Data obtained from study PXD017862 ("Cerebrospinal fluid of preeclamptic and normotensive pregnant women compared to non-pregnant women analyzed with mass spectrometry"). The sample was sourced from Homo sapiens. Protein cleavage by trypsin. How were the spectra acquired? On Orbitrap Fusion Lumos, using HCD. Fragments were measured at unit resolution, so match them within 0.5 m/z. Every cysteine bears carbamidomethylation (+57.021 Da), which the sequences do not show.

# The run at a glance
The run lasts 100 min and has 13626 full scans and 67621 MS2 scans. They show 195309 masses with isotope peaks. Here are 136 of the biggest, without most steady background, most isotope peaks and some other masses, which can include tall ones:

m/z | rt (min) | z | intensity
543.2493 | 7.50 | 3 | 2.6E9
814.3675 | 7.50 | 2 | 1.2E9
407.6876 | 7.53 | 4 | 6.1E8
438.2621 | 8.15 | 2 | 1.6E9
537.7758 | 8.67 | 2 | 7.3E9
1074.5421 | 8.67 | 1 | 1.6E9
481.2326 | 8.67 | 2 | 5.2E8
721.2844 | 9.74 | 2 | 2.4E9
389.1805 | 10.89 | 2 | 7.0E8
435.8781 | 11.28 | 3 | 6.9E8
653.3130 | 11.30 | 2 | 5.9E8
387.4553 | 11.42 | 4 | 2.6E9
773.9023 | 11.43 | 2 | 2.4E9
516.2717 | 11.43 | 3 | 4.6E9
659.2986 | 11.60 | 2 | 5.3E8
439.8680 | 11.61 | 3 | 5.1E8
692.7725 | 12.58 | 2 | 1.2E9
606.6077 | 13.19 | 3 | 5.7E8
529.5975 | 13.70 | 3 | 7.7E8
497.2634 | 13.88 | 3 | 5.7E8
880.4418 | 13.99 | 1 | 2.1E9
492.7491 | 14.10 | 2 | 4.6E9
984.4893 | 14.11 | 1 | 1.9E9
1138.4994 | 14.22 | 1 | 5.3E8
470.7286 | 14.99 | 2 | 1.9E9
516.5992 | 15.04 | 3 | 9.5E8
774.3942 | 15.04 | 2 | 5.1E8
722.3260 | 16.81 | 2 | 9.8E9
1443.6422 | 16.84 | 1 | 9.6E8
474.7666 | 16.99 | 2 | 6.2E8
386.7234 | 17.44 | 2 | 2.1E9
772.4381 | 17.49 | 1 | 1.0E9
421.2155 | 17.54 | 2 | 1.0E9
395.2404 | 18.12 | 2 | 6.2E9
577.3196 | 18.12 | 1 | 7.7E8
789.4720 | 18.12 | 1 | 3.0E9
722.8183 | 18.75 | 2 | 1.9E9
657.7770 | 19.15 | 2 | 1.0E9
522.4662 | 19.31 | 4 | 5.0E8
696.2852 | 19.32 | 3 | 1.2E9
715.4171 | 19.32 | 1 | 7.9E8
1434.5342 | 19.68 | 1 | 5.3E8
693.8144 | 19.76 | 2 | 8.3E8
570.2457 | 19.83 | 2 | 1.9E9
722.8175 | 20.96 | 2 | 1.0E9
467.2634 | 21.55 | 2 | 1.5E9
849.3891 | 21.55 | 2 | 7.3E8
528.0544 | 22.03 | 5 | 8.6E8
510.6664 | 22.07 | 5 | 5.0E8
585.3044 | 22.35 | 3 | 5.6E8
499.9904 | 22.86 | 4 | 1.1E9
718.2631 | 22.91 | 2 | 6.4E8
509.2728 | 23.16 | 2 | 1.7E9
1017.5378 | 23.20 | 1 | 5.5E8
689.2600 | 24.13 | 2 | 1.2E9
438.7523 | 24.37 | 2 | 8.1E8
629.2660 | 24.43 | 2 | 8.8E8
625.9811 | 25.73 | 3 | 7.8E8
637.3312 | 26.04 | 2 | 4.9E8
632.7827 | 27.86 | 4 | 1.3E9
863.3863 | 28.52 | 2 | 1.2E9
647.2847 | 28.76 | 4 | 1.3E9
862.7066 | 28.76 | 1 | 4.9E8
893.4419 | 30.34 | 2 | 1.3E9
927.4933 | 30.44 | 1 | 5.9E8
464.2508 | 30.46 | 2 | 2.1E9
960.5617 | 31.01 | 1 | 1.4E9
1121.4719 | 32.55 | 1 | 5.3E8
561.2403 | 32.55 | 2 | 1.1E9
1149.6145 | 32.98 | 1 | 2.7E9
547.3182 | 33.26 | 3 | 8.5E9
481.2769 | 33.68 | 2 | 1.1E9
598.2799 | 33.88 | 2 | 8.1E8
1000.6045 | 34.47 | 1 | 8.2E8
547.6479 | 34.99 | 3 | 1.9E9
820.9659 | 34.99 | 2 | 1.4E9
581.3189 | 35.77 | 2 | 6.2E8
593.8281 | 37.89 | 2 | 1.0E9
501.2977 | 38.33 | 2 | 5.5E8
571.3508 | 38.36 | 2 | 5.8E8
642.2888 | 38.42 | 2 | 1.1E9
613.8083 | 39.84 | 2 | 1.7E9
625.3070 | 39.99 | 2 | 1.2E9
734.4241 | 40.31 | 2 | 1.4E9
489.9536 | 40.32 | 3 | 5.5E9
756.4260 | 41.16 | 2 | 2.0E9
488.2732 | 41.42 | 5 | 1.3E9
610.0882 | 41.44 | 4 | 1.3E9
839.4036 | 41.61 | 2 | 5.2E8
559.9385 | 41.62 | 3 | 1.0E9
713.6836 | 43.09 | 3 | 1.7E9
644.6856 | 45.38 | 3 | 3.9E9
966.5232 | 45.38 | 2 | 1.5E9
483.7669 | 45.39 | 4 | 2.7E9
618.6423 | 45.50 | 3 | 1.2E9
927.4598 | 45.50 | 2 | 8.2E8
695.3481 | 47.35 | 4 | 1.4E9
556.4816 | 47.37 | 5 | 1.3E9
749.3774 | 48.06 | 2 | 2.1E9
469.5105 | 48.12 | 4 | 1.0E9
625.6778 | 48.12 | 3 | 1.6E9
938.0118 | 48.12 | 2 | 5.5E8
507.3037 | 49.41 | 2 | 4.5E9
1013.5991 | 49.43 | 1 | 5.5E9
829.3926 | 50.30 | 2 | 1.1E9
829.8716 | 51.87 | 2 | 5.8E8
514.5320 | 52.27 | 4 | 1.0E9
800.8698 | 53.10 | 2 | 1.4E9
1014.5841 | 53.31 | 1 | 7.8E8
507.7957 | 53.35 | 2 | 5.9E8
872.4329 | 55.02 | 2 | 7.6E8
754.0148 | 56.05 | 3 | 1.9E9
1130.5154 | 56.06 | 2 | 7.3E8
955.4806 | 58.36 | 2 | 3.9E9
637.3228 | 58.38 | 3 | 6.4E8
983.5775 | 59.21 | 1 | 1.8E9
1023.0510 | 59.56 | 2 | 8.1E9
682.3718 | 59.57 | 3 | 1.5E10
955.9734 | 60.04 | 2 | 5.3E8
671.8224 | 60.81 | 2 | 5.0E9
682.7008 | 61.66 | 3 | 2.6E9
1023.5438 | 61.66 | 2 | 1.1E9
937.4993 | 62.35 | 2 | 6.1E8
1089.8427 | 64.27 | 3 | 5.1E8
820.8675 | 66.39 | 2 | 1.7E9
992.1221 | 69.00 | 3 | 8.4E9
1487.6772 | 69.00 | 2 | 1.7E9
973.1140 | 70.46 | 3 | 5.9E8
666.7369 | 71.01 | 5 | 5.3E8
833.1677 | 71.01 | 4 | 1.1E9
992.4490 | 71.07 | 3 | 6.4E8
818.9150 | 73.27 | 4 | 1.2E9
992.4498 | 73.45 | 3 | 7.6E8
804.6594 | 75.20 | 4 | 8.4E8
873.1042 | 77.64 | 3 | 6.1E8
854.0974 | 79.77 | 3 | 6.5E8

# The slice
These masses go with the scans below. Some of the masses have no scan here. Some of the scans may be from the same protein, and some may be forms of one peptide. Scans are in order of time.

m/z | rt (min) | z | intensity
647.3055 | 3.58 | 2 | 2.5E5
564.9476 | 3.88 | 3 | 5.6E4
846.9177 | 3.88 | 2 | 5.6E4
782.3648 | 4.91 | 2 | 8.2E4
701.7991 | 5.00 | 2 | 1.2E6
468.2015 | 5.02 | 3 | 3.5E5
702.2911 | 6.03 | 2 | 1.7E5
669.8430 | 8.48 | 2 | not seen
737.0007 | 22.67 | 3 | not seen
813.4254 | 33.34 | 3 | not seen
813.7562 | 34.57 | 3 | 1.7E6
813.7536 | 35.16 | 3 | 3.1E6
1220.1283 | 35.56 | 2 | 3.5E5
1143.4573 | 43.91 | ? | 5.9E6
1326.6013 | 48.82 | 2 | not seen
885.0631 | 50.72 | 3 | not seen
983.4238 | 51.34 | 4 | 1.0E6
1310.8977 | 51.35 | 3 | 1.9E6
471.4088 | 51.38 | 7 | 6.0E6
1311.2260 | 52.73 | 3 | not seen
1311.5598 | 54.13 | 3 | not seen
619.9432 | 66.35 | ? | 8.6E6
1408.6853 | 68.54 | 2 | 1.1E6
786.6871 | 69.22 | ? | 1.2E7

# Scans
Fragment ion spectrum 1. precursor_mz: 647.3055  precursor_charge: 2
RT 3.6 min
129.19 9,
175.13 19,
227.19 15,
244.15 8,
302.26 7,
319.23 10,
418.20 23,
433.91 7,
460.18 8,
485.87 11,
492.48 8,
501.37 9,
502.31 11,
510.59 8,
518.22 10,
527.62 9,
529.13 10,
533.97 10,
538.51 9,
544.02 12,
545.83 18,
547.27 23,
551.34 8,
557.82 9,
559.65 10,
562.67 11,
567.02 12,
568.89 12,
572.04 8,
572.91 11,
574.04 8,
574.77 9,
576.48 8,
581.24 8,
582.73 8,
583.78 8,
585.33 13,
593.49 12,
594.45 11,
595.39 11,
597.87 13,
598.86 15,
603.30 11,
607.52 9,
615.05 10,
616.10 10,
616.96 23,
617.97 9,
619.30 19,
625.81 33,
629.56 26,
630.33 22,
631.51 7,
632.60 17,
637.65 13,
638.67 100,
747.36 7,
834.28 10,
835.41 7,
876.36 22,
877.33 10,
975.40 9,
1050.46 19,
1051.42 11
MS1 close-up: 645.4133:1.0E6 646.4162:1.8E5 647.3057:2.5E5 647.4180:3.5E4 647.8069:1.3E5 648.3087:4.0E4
Proposed sequence: SRSETGEEVGSR, 0.99
Protein: Zona pellucida sperm-binding protein 2 (ZP2, Q05996)
Annotated peaks: 175.13 (y1+), 319.23 (y3+), 418.20 (y4+), 547.27 (y5+), 834.28 (y8+), 1050.46 (y10+), 460.18 (b4+), 747.36 (b7+), 876.36 (b8+), 975.40 (b9+), 302.26 (y3-NH3+), 227.19 (b2-NH3+), 638.67 (precursor-H2O++), 877.33 (b8+ 13C), 1051.42 (y10+ 13C)

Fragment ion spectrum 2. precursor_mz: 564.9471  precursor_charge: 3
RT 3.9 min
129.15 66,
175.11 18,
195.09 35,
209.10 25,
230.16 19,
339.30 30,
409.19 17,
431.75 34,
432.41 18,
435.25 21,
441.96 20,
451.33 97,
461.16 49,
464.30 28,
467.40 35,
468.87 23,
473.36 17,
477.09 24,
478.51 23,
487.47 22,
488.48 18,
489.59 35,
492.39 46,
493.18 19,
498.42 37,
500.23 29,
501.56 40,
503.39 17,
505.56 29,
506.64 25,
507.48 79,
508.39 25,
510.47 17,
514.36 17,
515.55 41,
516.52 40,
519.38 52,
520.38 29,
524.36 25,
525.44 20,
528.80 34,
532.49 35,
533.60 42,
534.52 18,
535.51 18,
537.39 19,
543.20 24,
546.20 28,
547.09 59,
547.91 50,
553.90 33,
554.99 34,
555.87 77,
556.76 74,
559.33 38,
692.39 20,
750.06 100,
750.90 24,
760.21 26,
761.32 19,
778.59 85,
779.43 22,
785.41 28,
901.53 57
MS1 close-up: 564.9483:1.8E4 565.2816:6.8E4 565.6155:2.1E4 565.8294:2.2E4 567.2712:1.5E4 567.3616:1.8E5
Proposed sequence: RHGPASAANANNAGAASR, 0.99
Protein: V-set and transmembrane domain-containing protein 2B (VSTM2B, A6NLU5)
Annotated peaks: 175.11 (y1+), 461.16 (y5+), 532.49 (y6+), 473.36 (y10++), 519.38 (b5+), 339.30 (b7++), 431.75 (b9++), 467.40 (b10++), 524.36 (b11++), 514.36 (y6-H2O+), 129.15 (a1+), 559.33 (precursor-H2O+++)

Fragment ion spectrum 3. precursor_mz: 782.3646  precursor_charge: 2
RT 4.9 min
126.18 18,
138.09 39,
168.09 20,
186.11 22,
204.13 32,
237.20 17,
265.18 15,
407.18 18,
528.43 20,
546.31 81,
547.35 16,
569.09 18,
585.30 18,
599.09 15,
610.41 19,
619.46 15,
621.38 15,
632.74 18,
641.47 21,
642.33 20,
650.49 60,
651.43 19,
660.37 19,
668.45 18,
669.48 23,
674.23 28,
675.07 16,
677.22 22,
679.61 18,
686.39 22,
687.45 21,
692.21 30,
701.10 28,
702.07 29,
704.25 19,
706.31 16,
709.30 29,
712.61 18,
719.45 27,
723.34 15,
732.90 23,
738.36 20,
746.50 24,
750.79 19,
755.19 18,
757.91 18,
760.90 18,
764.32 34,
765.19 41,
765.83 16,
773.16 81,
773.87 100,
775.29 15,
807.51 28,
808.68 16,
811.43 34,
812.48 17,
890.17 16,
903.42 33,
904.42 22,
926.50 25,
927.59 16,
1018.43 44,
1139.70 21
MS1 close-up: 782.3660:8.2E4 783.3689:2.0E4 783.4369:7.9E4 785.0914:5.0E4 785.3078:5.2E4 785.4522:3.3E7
Proposed sequence: YTCNVDHKPSNTK, 0.99
Protein: Immunoglobulin heavy constant gamma 2 (IGHG2, P01859) (or a close relative)
Annotated peaks: 546.31 (y5+), 674.23 (y6+), 811.43 (y7+), 926.50 (y8+), 1139.70 (y10+), 650.49 (y11++), 265.18 (b2+), 1018.43 (b8+), 407.18 (b3-H2O+), 237.20 (a2+), 773.16 (precursor-H2O++), 547.35 (y5+ 13C), 675.07 (y6+ 13C), 812.48 (y7+ 13C), 927.59 (y8+ 13C)

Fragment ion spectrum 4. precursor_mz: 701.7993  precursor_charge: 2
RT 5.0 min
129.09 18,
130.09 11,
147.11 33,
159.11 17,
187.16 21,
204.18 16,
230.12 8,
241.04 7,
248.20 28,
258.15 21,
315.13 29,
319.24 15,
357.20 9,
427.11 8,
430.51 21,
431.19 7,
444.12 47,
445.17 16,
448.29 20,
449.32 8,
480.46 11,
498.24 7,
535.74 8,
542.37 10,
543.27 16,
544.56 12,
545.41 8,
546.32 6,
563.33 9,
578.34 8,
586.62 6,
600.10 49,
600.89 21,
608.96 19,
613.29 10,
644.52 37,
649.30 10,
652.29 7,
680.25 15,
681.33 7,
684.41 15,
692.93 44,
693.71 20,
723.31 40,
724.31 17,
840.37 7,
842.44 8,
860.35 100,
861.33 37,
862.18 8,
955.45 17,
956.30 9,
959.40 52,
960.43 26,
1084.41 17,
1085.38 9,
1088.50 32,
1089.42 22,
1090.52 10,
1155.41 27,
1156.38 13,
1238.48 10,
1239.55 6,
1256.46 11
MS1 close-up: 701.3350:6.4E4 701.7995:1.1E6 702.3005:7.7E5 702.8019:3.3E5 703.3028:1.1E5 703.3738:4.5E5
Proposed sequence: DAQEVHCDEATK, 0.99
Protein: Biotinidase (BTD, P43251)
Annotated peaks: 147.11 (y1+), 248.20 (y2+), 319.24 (y3+), 448.29 (y4+), 563.33 (y5+), 723.31 (y6+), 860.35 (y7+), 959.40 (y8+), 480.46 (y8++), 1088.50 (y9+), 608.96 (y10++), 644.52 (y11++), 187.16 (b2+), 315.13 (b3+), 444.12 (b4+), 543.27 (b5+), 680.25 (b6+), 840.37 (b7+), 955.45 (b8+), 1084.41 (b9+), 1155.41 (b10+), 578.34 (b10++), 1256.46 (b11+), 129.09 (y1-H2O+), 230.12 (y2-H2O+), 431.19 (y4-NH3+), 842.44 (y7-H2O+), 535.74 (y9-H2O++), 427.11 (b4-NH3+), 1238.48 (b11-H2O+), 159.11 (a2+), 652.29 (a6+), 692.93 (precursor-H2O++), 445.17 (b4+ 13C), 449.32 (y4+ 13C), 681.33 (b6+ 13C), 724.31 (y6+ 13C), 861.33 (y7+ 13C), 956.30 (b8+ 13C), 960.43 (y8+ 13C), 1085.38 (b9+ 13C), 1089.42 (y9+ 13C), 1156.38 (b10+ 13C)

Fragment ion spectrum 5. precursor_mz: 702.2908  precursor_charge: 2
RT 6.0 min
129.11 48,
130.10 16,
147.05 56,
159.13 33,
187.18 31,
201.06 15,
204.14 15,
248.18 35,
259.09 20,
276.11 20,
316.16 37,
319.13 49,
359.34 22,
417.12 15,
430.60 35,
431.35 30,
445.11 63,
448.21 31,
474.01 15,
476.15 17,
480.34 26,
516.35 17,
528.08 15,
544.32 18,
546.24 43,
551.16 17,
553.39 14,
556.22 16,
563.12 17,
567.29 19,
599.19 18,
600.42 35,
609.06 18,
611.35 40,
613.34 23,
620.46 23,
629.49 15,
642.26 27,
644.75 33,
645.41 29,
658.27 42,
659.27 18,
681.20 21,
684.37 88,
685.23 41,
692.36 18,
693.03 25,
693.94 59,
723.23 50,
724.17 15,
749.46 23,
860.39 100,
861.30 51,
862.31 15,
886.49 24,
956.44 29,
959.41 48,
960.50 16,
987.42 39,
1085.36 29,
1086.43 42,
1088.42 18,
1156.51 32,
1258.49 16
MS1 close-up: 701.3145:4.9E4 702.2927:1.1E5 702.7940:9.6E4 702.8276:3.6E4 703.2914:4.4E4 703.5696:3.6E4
Compared with scan 4, the neutral mass is about 0.98 Da heavier. The peaks in common include scan 4's y4+, y5+, y6+, y7+, y8+, y8++, y9+ and y11++.
Proposed sequence: DAQ(deam)EVHCDEATK, 0.99
Protein: Biotinidase (BTD, P43251)
Annotated peaks: 147.05 (y1+), 248.18 (y2+), 319.13 (y3+), 448.21 (y4+), 563.12 (y5+), 723.23 (y6+), 860.39 (y7+), 430.60 (y7++), 959.41 (y8+), 480.34 (y8++), 1088.42 (y9+), 644.75 (y11++), 187.18 (b2+), 316.16 (b3+), 445.11 (b4+), 544.32 (b5+), 681.20 (b6+), 956.44 (b8+), 1085.36 (b9+), 1156.51 (b10+), 129.11 (y1-H2O+), 546.24 (y5-NH3+), 159.13 (a2+), 417.12 (a4+), 724.17 (y6+ 13C), 861.30 (y7+ 13C), 960.50 (y8+ 13C)

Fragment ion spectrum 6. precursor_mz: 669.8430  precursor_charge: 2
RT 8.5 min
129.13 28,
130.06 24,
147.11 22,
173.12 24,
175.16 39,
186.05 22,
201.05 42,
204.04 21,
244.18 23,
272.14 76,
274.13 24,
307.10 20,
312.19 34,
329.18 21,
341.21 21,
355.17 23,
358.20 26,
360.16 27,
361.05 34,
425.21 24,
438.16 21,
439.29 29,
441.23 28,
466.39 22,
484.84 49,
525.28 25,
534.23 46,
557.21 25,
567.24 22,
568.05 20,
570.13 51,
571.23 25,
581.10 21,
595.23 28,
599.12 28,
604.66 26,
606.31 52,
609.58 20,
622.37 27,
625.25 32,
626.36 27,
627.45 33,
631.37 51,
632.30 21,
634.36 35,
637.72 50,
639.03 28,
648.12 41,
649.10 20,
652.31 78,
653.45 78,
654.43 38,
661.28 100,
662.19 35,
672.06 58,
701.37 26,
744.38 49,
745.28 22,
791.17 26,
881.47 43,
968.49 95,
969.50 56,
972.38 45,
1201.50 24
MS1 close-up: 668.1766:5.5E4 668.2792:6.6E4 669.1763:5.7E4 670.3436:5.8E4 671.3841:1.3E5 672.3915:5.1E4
Proposed sequence: AEAVSHIQSSGPR, 0.99
Protein: V-set and transmembrane domain-containing protein 2B (VSTM2B, A6NLU5)
Annotated peaks: 175.16 (y1+), 329.18 (y3+), 631.37 (y6+), 744.38 (y7+), 881.47 (y8+), 968.49 (y9+), 484.84 (y9++), 570.13 (y11++), 634.36 (y12++), 201.05 (b2+), 595.23 (b6+), 173.12 (a2+), 244.18 (a3+), 272.14 (y2+ or b3+), 441.23 (y8++ or b5-NH3+), 525.28 (y10-H2O++ or b11-H2O++), 534.23 (y10++ or b11++), 632.30 (y6+ 13C), 745.28 (y7+ 13C), 969.50 (y9+ 13C)

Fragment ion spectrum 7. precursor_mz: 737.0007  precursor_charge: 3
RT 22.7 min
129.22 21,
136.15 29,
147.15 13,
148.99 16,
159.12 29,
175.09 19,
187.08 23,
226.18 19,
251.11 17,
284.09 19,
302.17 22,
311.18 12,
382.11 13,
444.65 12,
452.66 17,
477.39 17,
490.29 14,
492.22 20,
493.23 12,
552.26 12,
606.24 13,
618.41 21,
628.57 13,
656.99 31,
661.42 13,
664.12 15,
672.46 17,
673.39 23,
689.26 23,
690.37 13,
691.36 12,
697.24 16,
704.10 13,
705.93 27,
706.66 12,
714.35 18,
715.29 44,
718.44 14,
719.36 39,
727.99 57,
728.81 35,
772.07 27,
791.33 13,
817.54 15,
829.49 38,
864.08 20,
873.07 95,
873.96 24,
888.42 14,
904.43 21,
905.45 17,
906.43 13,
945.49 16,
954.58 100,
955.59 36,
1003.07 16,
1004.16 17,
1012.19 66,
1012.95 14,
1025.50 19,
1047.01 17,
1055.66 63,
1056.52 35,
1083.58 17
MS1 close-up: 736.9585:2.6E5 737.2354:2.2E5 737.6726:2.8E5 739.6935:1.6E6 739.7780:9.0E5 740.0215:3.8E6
Proposed sequence: VSDYSDDDTQEHKAQAMLR, 0.99
Protein: V-set and transmembrane domain-containing protein 2B (VSTM2B, A6NLU5)
Annotated peaks: 175.09 (y1+), 490.29 (y4+), 618.41 (y5+), 689.26 (y6+), 817.54 (y7+), 954.58 (y8+), 1083.58 (y9+), 656.99 (y11++), 714.35 (y12++), 772.07 (y13++), 829.49 (y14++), 873.07 (y15++), 1012.19 (y17++), 1055.66 (y18++), 187.08 (b2+), 302.17 (b3+), 552.26 (b5+), 628.57 (b11++), 159.12 (a2+), 136.15 (Y immonium), 690.37 (y6+ 13C), 955.59 (y8+ 13C)

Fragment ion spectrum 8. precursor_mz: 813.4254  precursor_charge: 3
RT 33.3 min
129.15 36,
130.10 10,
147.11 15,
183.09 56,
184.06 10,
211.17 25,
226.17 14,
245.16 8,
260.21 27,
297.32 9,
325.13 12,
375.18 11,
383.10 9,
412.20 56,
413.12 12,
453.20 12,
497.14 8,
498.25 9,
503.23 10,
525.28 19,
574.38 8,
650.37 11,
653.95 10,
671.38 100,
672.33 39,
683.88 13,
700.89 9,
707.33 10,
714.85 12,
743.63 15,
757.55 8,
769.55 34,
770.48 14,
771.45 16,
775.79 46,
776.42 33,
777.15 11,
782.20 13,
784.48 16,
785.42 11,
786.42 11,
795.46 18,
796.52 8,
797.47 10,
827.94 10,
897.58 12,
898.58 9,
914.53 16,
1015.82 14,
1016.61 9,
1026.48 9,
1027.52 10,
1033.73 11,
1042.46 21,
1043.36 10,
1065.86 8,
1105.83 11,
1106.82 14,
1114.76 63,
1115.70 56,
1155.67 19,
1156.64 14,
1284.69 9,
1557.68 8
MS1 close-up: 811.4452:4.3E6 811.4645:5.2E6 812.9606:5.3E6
Proposed sequence: LPPTTTCQQQKEELLPAQDIK, 0.99
Protein: Complement factor B (CFB, P00751)
Annotated peaks: 147.11 (y1+), 260.21 (y2+), 375.18 (y3+), 503.23 (y4+), 574.38 (y5+), 671.38 (y6+), 784.48 (y7+), 897.58 (y8+), 1026.48 (y9+), 1155.67 (y10+), 914.53 (y15++), 1015.82 (y17++), 1114.76 (y19++), 743.63 (y19+++), 775.79 (y20+++), 211.17 (b2+), 1027.52 (b9+), 707.33 (b12++), 827.94 (b14++), 129.15 (y1-H2O+), 183.09 (a2+), 771.45 (b7+ or b13++), 672.33 (y6+ 13C), 1156.64 (y10+ 13C)

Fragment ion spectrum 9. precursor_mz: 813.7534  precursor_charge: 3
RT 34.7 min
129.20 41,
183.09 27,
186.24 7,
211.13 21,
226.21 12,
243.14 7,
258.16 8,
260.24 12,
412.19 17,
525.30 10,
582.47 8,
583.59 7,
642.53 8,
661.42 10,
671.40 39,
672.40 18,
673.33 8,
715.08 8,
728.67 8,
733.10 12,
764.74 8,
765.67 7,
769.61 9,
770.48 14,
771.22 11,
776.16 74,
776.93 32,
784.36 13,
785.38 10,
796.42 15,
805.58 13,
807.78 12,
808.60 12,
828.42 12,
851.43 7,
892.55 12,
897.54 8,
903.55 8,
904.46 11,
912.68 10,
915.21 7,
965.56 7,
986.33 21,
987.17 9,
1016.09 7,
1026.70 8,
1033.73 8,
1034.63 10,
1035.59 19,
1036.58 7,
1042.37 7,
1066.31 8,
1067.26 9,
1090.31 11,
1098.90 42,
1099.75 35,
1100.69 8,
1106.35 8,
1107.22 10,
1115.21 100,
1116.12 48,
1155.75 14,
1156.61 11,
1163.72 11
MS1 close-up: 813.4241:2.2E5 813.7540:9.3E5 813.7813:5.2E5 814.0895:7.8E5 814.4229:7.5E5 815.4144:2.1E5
Compared with scan 8, the neutral mass is about 0.98 Da heavier. Recurring here: that scan's y6+, y7+, y8+, y9+, y10+, y17++, y19++ and y20+++.
Proposed sequence: LPPTTTCQ(deam)QQKEELLPAQDIK, 0.70; alternatively LPPTTTCQQQ(deam)KEELLPAQDIK, 0.15; alternatively LPPTTTCQQ(deam)QKEELLPAQDIK, 0.10
Protein: Complement factor B (CFB, P00751)
Annotated peaks (top candidate): 260.24 (y2+), 671.40 (y6+), 784.36 (y7+), 897.54 (y8+), 1026.70 (y9+), 1155.75 (y10+), 642.53 (y11++), 770.48 (y13++), 915.21 (y15++), 965.56 (y16++), 1016.09 (y17++), 1115.21 (y19++), 1163.72 (y20++), 776.16 (y20+++), 211.13 (b2+), 828.42 (b14++), 129.20 (y1-H2O+), 243.14 (y2-NH3+), 183.09 (a2+), 807.78 (precursor-H2O+++), 672.40 (y6+ 13C)

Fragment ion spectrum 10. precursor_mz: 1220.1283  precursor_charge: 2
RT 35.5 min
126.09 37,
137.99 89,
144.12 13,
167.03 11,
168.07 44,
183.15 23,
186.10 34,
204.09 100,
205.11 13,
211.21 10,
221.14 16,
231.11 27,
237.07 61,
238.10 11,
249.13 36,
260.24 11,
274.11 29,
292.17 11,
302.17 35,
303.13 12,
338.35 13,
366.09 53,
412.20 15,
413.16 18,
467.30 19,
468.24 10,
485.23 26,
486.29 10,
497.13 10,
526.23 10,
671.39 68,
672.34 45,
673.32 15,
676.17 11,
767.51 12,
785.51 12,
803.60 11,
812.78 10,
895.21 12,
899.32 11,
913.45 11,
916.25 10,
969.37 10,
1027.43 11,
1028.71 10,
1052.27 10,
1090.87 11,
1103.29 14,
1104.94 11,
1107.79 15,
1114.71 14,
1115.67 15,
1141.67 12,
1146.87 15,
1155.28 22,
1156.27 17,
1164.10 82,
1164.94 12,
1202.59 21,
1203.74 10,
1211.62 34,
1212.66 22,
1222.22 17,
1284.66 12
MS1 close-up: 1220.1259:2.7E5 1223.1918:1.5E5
Proposed sequence: LPPTTTCQQQKEELLPAQ(deam)DIK, 0.40; alternatively LPPTTTCQQQ(deam)KEELLPAQDIK, 0.05; alternatively another sequence or form, 0.55
Protein: Complement factor B (CFB, P00751), if the peptide is right
Annotated peaks (top candidate): 260.24 (y2+), 1284.66 (y11+), 899.32 (b8+), 1155.28 (b10+), 183.15 (a2+), 1027.43 (y9+ or b9+)

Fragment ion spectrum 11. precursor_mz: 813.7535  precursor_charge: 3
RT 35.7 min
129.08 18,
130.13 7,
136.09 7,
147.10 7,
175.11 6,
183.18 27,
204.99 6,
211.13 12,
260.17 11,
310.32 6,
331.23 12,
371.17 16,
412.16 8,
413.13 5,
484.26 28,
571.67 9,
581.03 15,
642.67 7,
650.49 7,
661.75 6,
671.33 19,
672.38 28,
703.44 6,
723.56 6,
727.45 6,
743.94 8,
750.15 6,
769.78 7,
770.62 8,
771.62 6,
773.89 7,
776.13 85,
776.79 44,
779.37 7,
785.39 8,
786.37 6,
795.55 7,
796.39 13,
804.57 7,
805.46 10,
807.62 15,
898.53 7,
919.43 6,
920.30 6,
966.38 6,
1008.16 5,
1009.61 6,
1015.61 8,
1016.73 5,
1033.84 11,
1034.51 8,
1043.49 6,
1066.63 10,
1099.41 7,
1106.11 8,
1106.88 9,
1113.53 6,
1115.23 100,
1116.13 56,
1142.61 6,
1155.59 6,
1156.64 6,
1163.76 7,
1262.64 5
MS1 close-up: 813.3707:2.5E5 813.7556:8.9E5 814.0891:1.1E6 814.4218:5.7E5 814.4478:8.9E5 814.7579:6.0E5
Compared with scan 8, this peptide measures about 0.98 Da heavier. The peaks in common include that scan's b2+, y1+, y2+, y19++ and y20+++.
Proposed sequence: LPPTTTCQQQKEELLPAQ(deam)DIK, 0.90
Protein: Complement factor B (CFB, P00751)
Annotated peaks: 147.10 (y1+), 260.17 (y2+), 672.38 (y6+), 785.39 (y7+), 898.53 (y8+), 1156.64 (y10+), 1066.63 (y18++), 1115.23 (y19++), 1163.76 (y20++), 776.13 (y20+++), 211.13 (b2+), 1155.59 (b10+), 129.08 (y1-H2O+), 183.18 (a2+)

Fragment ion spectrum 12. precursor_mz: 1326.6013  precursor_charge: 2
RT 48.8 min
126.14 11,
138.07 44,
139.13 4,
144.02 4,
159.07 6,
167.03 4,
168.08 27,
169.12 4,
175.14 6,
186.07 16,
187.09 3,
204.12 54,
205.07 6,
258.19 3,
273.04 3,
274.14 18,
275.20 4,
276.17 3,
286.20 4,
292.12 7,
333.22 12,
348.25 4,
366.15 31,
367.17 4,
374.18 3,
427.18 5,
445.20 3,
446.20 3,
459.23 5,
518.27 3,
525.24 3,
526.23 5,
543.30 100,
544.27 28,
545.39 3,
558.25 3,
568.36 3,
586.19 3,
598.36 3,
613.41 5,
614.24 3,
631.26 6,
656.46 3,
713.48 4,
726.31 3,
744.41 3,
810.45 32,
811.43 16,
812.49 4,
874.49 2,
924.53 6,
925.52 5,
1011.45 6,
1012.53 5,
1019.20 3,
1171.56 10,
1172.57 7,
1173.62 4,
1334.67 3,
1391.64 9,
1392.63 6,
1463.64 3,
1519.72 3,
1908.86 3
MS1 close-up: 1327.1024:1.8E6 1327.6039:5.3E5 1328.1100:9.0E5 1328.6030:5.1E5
Proposed sequence: WSGQTAICDNGAGYCSNPGIPIGTR, 0.99
Protein: Complement factor B (CFB, P00751)
Annotated peaks: 175.14 (y1+), 276.17 (y2+), 333.22 (y3+), 446.20 (y4+), 543.30 (y5+), 656.46 (y6+), 713.48 (y7+), 810.45 (y8+), 924.53 (y9+), 1171.56 (y11+), 1334.67 (y12+), 1391.64 (y13+), 1519.72 (y15+), 1908.86 (y18+), 274.14 (b2+), 459.23 (b4+), 631.26 (b6+), 744.41 (b7+), 258.19 (y2-H2O+), 525.24 (y5-H2O+), 526.23 (y5-NH3+), 726.31 (b7-H2O+), 1463.64 (b14-H2O+), 544.27 (y5+ 13C), 811.43 (y8+ 13C), 1392.63 (y13+ 13C)

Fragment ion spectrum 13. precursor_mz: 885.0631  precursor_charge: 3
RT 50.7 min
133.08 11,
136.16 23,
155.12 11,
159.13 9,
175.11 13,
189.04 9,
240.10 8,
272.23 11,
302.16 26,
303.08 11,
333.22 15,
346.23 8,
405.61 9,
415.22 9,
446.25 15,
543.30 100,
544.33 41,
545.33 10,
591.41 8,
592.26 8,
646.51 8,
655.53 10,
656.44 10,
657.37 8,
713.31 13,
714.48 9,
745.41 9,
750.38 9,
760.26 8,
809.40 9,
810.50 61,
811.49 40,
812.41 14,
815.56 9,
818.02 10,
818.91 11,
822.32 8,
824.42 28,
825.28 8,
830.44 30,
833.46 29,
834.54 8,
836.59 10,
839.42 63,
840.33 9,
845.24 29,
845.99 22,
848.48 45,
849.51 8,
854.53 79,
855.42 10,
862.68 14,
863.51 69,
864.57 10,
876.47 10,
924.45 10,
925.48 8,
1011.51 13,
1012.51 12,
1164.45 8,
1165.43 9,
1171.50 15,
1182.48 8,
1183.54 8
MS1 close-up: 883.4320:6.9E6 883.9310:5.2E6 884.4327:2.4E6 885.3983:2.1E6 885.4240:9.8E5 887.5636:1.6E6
Relative to scan 12, the neutral mass is about 0.98 Da heavier. Recurring here: that scan's y3+, y4+, y5+, y6+, y7+, y8+, y9+ and y11+.
Proposed sequence: WSGQ(deam)TAICDNGAGYCSNPGIPIGTR, 0.55; alternatively WSGQTAICDN(deam)GAGYCSNPGIPIGTR, 0.35
Protein: Complement factor B (CFB, P00751)
Annotated peaks (top candidate): 175.11 (y1+), 333.22 (y3+), 446.25 (y4+), 543.30 (y5+), 656.44 (y6+), 713.31 (y7+), 810.50 (y8+), 924.45 (y9+), 1011.51 (y10+), 1171.50 (y11+), 760.26 (y15++), 745.41 (b7+), 136.16 (Y immonium), 159.13 (W immonium), 544.33 (y5+ 13C), 811.49 (y8+ 13C), 925.48 (y9+ 13C)

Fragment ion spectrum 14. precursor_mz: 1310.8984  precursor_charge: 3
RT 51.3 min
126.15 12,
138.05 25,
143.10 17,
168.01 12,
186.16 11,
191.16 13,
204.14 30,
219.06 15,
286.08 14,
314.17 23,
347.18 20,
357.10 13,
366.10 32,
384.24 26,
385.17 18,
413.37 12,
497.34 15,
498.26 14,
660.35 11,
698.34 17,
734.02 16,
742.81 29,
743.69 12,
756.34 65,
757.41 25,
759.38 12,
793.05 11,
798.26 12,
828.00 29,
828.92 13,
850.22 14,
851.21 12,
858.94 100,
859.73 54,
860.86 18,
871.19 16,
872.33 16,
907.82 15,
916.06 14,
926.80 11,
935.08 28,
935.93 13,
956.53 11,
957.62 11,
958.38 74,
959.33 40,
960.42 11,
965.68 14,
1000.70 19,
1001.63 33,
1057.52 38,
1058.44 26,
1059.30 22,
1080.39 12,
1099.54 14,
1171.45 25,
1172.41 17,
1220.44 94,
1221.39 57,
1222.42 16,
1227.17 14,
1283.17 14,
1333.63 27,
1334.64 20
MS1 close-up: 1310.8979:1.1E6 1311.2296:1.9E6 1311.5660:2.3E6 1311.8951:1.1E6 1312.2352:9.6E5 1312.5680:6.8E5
Proposed sequence: SMQPGSDQNHFCQPTDVAVDPGTGAIYVSDGYCNSR, 0.90
Protein: Peptidyl-glycine alpha-amidating monooxygenase (PAM, P19021)
Annotated peaks: 756.34 (y6+), 958.38 (y8+), 1057.52 (y9+), 1220.44 (y10+), 1333.63 (y11+), 1001.63 (y19++), 219.06 (b2+), 347.18 (b3+), 759.38 (b13++), 916.06 (b16++), 191.16 (a2+), 965.68 (b17++ or y18++), 757.41 (y6+ 13C), 959.33 (y8+ 13C), 1058.44 (y9+ 13C), 1221.39 (y10+ 13C), 1334.64 (y11+ 13C)

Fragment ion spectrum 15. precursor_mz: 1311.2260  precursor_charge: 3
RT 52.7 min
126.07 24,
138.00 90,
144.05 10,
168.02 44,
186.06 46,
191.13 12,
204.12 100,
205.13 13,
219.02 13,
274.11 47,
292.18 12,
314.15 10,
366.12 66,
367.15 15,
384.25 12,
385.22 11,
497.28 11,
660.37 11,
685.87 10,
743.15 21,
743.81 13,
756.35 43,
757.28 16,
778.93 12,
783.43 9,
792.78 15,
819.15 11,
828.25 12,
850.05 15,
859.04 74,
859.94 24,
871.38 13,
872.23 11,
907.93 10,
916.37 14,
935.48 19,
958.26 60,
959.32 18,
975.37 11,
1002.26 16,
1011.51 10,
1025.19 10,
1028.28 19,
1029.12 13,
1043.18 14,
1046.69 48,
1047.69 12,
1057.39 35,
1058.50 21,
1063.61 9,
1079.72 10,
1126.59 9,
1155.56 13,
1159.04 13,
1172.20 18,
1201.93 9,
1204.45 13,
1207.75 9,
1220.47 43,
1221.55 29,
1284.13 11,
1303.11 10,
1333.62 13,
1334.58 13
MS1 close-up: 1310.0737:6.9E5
Proposed sequence: SMQ(deam)PGSDQNHFCQPTDVAVDPGTGAIYVSDGYCNSR, 0.25; alternatively SMQPGSDQNHFCQPTDVAVDPGTGAIYVSDGYCNSR at M+1, 0.15; alternatively SMQPGSDQNHFCQ(deam)PTDVAVDPGTGAIYVSDGYCNSR, 0.15; alternatively SMQPGSDQ(deam)NHFCQPTDVAVDPGTGAIYVSDGYCNSR, 0.15; alternatively another sequence or form, 0.30
Protein: Peptidyl-glycine alpha-amidating monooxygenase (PAM, P19021), if the peptide is right
Annotated peaks (top candidate): 756.35 (y6+), 871.38 (y7+), 958.26 (y8+), 1057.39 (y9+), 1220.47 (y10+), 1333.62 (y11+), 1159.04 (y22++), 1207.75 (y23++), 219.02 (b2+), 191.13 (a2+), 859.04 (b15++ or y16++), 916.37 (b16++ or y17++), 757.28 (y6+ 13C), 959.32 (y8+ 13C), 1058.50 (y9+ 13C), 1221.55 (y10+ 13C), 1334.58 (y11+ 13C)

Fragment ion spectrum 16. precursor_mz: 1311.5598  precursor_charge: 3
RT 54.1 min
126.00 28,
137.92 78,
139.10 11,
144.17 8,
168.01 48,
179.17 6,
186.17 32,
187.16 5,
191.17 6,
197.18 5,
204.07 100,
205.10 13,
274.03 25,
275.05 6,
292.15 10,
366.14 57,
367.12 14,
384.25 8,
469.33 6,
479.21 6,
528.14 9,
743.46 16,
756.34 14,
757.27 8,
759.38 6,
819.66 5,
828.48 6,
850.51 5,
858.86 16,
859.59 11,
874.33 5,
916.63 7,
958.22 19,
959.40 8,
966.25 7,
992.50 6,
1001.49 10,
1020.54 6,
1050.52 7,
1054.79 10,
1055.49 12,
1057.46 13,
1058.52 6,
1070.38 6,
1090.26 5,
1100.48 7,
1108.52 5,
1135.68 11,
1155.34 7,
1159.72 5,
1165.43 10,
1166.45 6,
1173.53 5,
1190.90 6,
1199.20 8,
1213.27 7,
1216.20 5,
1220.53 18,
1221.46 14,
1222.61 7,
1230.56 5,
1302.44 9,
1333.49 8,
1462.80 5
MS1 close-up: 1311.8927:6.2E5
Proposed sequence: SMQPGSDQ(deam)NHFCQPTDVAVDPGTGAIYVSDGYCNSR at M+1, 0.70; alternatively SMQPGSDQNHFCQ(deam)PTDVAVDPGTGAIYVSDGYCNSR at M+1, 0.15
Protein: Peptidyl-glycine alpha-amidating monooxygenase (PAM, P19021)
Annotated peaks (top candidate): 756.34 (y6+), 958.22 (y8+), 1057.46 (y9+), 1220.53 (y10+), 1333.49 (y11+), 1230.56 (b11+), 191.17 (a2+), 1055.49 (a10+), 858.86 (b15++ or y16++), 1001.49 (y19++ or b18++), 757.27 (y6+ 13C), 959.40 (y8+ 13C), 1058.52 (y9+ 13C), 1221.46 (y10+ 13C)

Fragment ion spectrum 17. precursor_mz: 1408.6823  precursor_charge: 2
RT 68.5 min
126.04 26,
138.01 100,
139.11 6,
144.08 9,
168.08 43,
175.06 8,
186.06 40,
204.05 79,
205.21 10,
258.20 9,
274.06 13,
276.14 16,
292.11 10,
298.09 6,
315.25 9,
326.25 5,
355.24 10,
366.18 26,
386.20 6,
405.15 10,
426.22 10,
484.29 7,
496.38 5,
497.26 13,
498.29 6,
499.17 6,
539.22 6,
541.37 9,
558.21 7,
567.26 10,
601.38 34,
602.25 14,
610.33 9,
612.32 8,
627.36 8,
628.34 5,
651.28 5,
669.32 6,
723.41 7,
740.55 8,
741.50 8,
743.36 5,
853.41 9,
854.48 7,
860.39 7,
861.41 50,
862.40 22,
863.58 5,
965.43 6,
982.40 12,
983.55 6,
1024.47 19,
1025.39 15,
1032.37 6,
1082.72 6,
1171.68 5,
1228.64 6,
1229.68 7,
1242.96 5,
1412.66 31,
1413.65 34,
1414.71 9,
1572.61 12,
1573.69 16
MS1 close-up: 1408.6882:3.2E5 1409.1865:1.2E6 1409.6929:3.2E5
Proposed sequence: LLQEGQALEYVCPSGFYPYPVQ(deam)TR, 0.98
Protein: Complement factor B (CFB, P00751)
Annotated peaks: 175.06 (y1+), 276.14 (y2+), 405.15 (y3+), 601.38 (y5+), 861.41 (y7+), 1024.47 (y8+), 1171.68 (y9+), 1228.64 (y10+), 1412.66 (y12+), 1572.61 (y13+), 355.24 (b3+), 484.29 (b4+), 541.37 (b5+), 669.32 (b6+), 740.55 (b7+), 853.41 (b8+), 258.20 (y2-H2O+), 651.28 (b6-H2O+), 723.41 (b7-NH3+), 965.43 (b9-NH3+), 982.40 (b9+ or y16++), 602.25 (y5+ 13C), 862.40 (y7+ 13C), 1025.39 (y8+ 13C), 1413.65 (y12+ 13C)

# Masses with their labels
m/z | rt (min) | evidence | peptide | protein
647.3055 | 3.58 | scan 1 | SRSETGEEVGSR | ZP2
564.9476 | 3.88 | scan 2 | RHGPASAANANNAGAASR | VSTM2B
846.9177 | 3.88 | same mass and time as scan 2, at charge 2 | RHGPASAANANNAGAASR | VSTM2B
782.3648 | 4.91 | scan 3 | YTCNVDHKPSNTK | IGHG2 (or a close relative)
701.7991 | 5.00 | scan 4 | DAQEVHCDEATK | BTD
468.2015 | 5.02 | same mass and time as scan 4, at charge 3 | DAQEVHCDEATK | BTD
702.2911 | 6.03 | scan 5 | DAQ(deam)EVHCDEATK | BTD
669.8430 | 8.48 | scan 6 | AEAVSHIQSSGPR | VSTM2B
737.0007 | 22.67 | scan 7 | VSDYSDDDTQEHKAQAMLR | VSTM2B
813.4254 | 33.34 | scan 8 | LPPTTTCQQQKEELLPAQDIK | CFB
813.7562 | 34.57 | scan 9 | LPPTTTCQ(deam)QQKEELLPAQDIK (site uncertain) | CFB
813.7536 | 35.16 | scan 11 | LPPTTTCQQQKEELLPAQ(deam)DIK | CFB
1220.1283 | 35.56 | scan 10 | LPPTTTCQQQKEELLPAQ(deam)DIK (only a guess) | CFB, if the peptide is right
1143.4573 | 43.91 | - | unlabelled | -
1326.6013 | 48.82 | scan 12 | WSGQTAICDNGAGYCSNPGIPIGTR | CFB
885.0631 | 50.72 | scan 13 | WSGQ(deam)TAICDNGAGYCSNPGIPIGTR (site uncertain) | CFB
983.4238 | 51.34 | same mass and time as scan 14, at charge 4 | SMQPGSDQNHFCQPTDVAVDPGTGAIYVSDGYCNSR | PAM
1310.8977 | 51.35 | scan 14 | SMQPGSDQNHFCQPTDVAVDPGTGAIYVSDGYCNSR | PAM
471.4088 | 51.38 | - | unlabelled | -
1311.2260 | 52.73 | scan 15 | SMQ(deam)PGSDQNHFCQPTDVAVDPGTGAIYVSDGYCNSR (only a guess) | PAM, if the peptide is right
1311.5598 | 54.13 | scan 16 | SMQPGSDQ(deam)NHFCQPTDVAVDPGTGAIYVSDGYCNSR at M+1 (uncertain) | PAM
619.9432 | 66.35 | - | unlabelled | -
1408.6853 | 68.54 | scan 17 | LLQEGQALEYVCPSGFYPYPVQ(deam)TR | CFB
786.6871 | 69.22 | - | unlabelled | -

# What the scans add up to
- Scans 2, 6 and 7: 3 peptides of V-set and transmembrane domain-containing protein 2B (VSTM2B, A6NLU5). These scans cover residues 129-147 and 160-190 of its 285 residues.
- Scans 8, 9, 11, 12, 13 and 17: 3 peptides of Complement factor B (CFB, P00751). These scans cover residues 51-74, 151-175 and 609-629 of its 764 residues. Scan 10 may belong here too.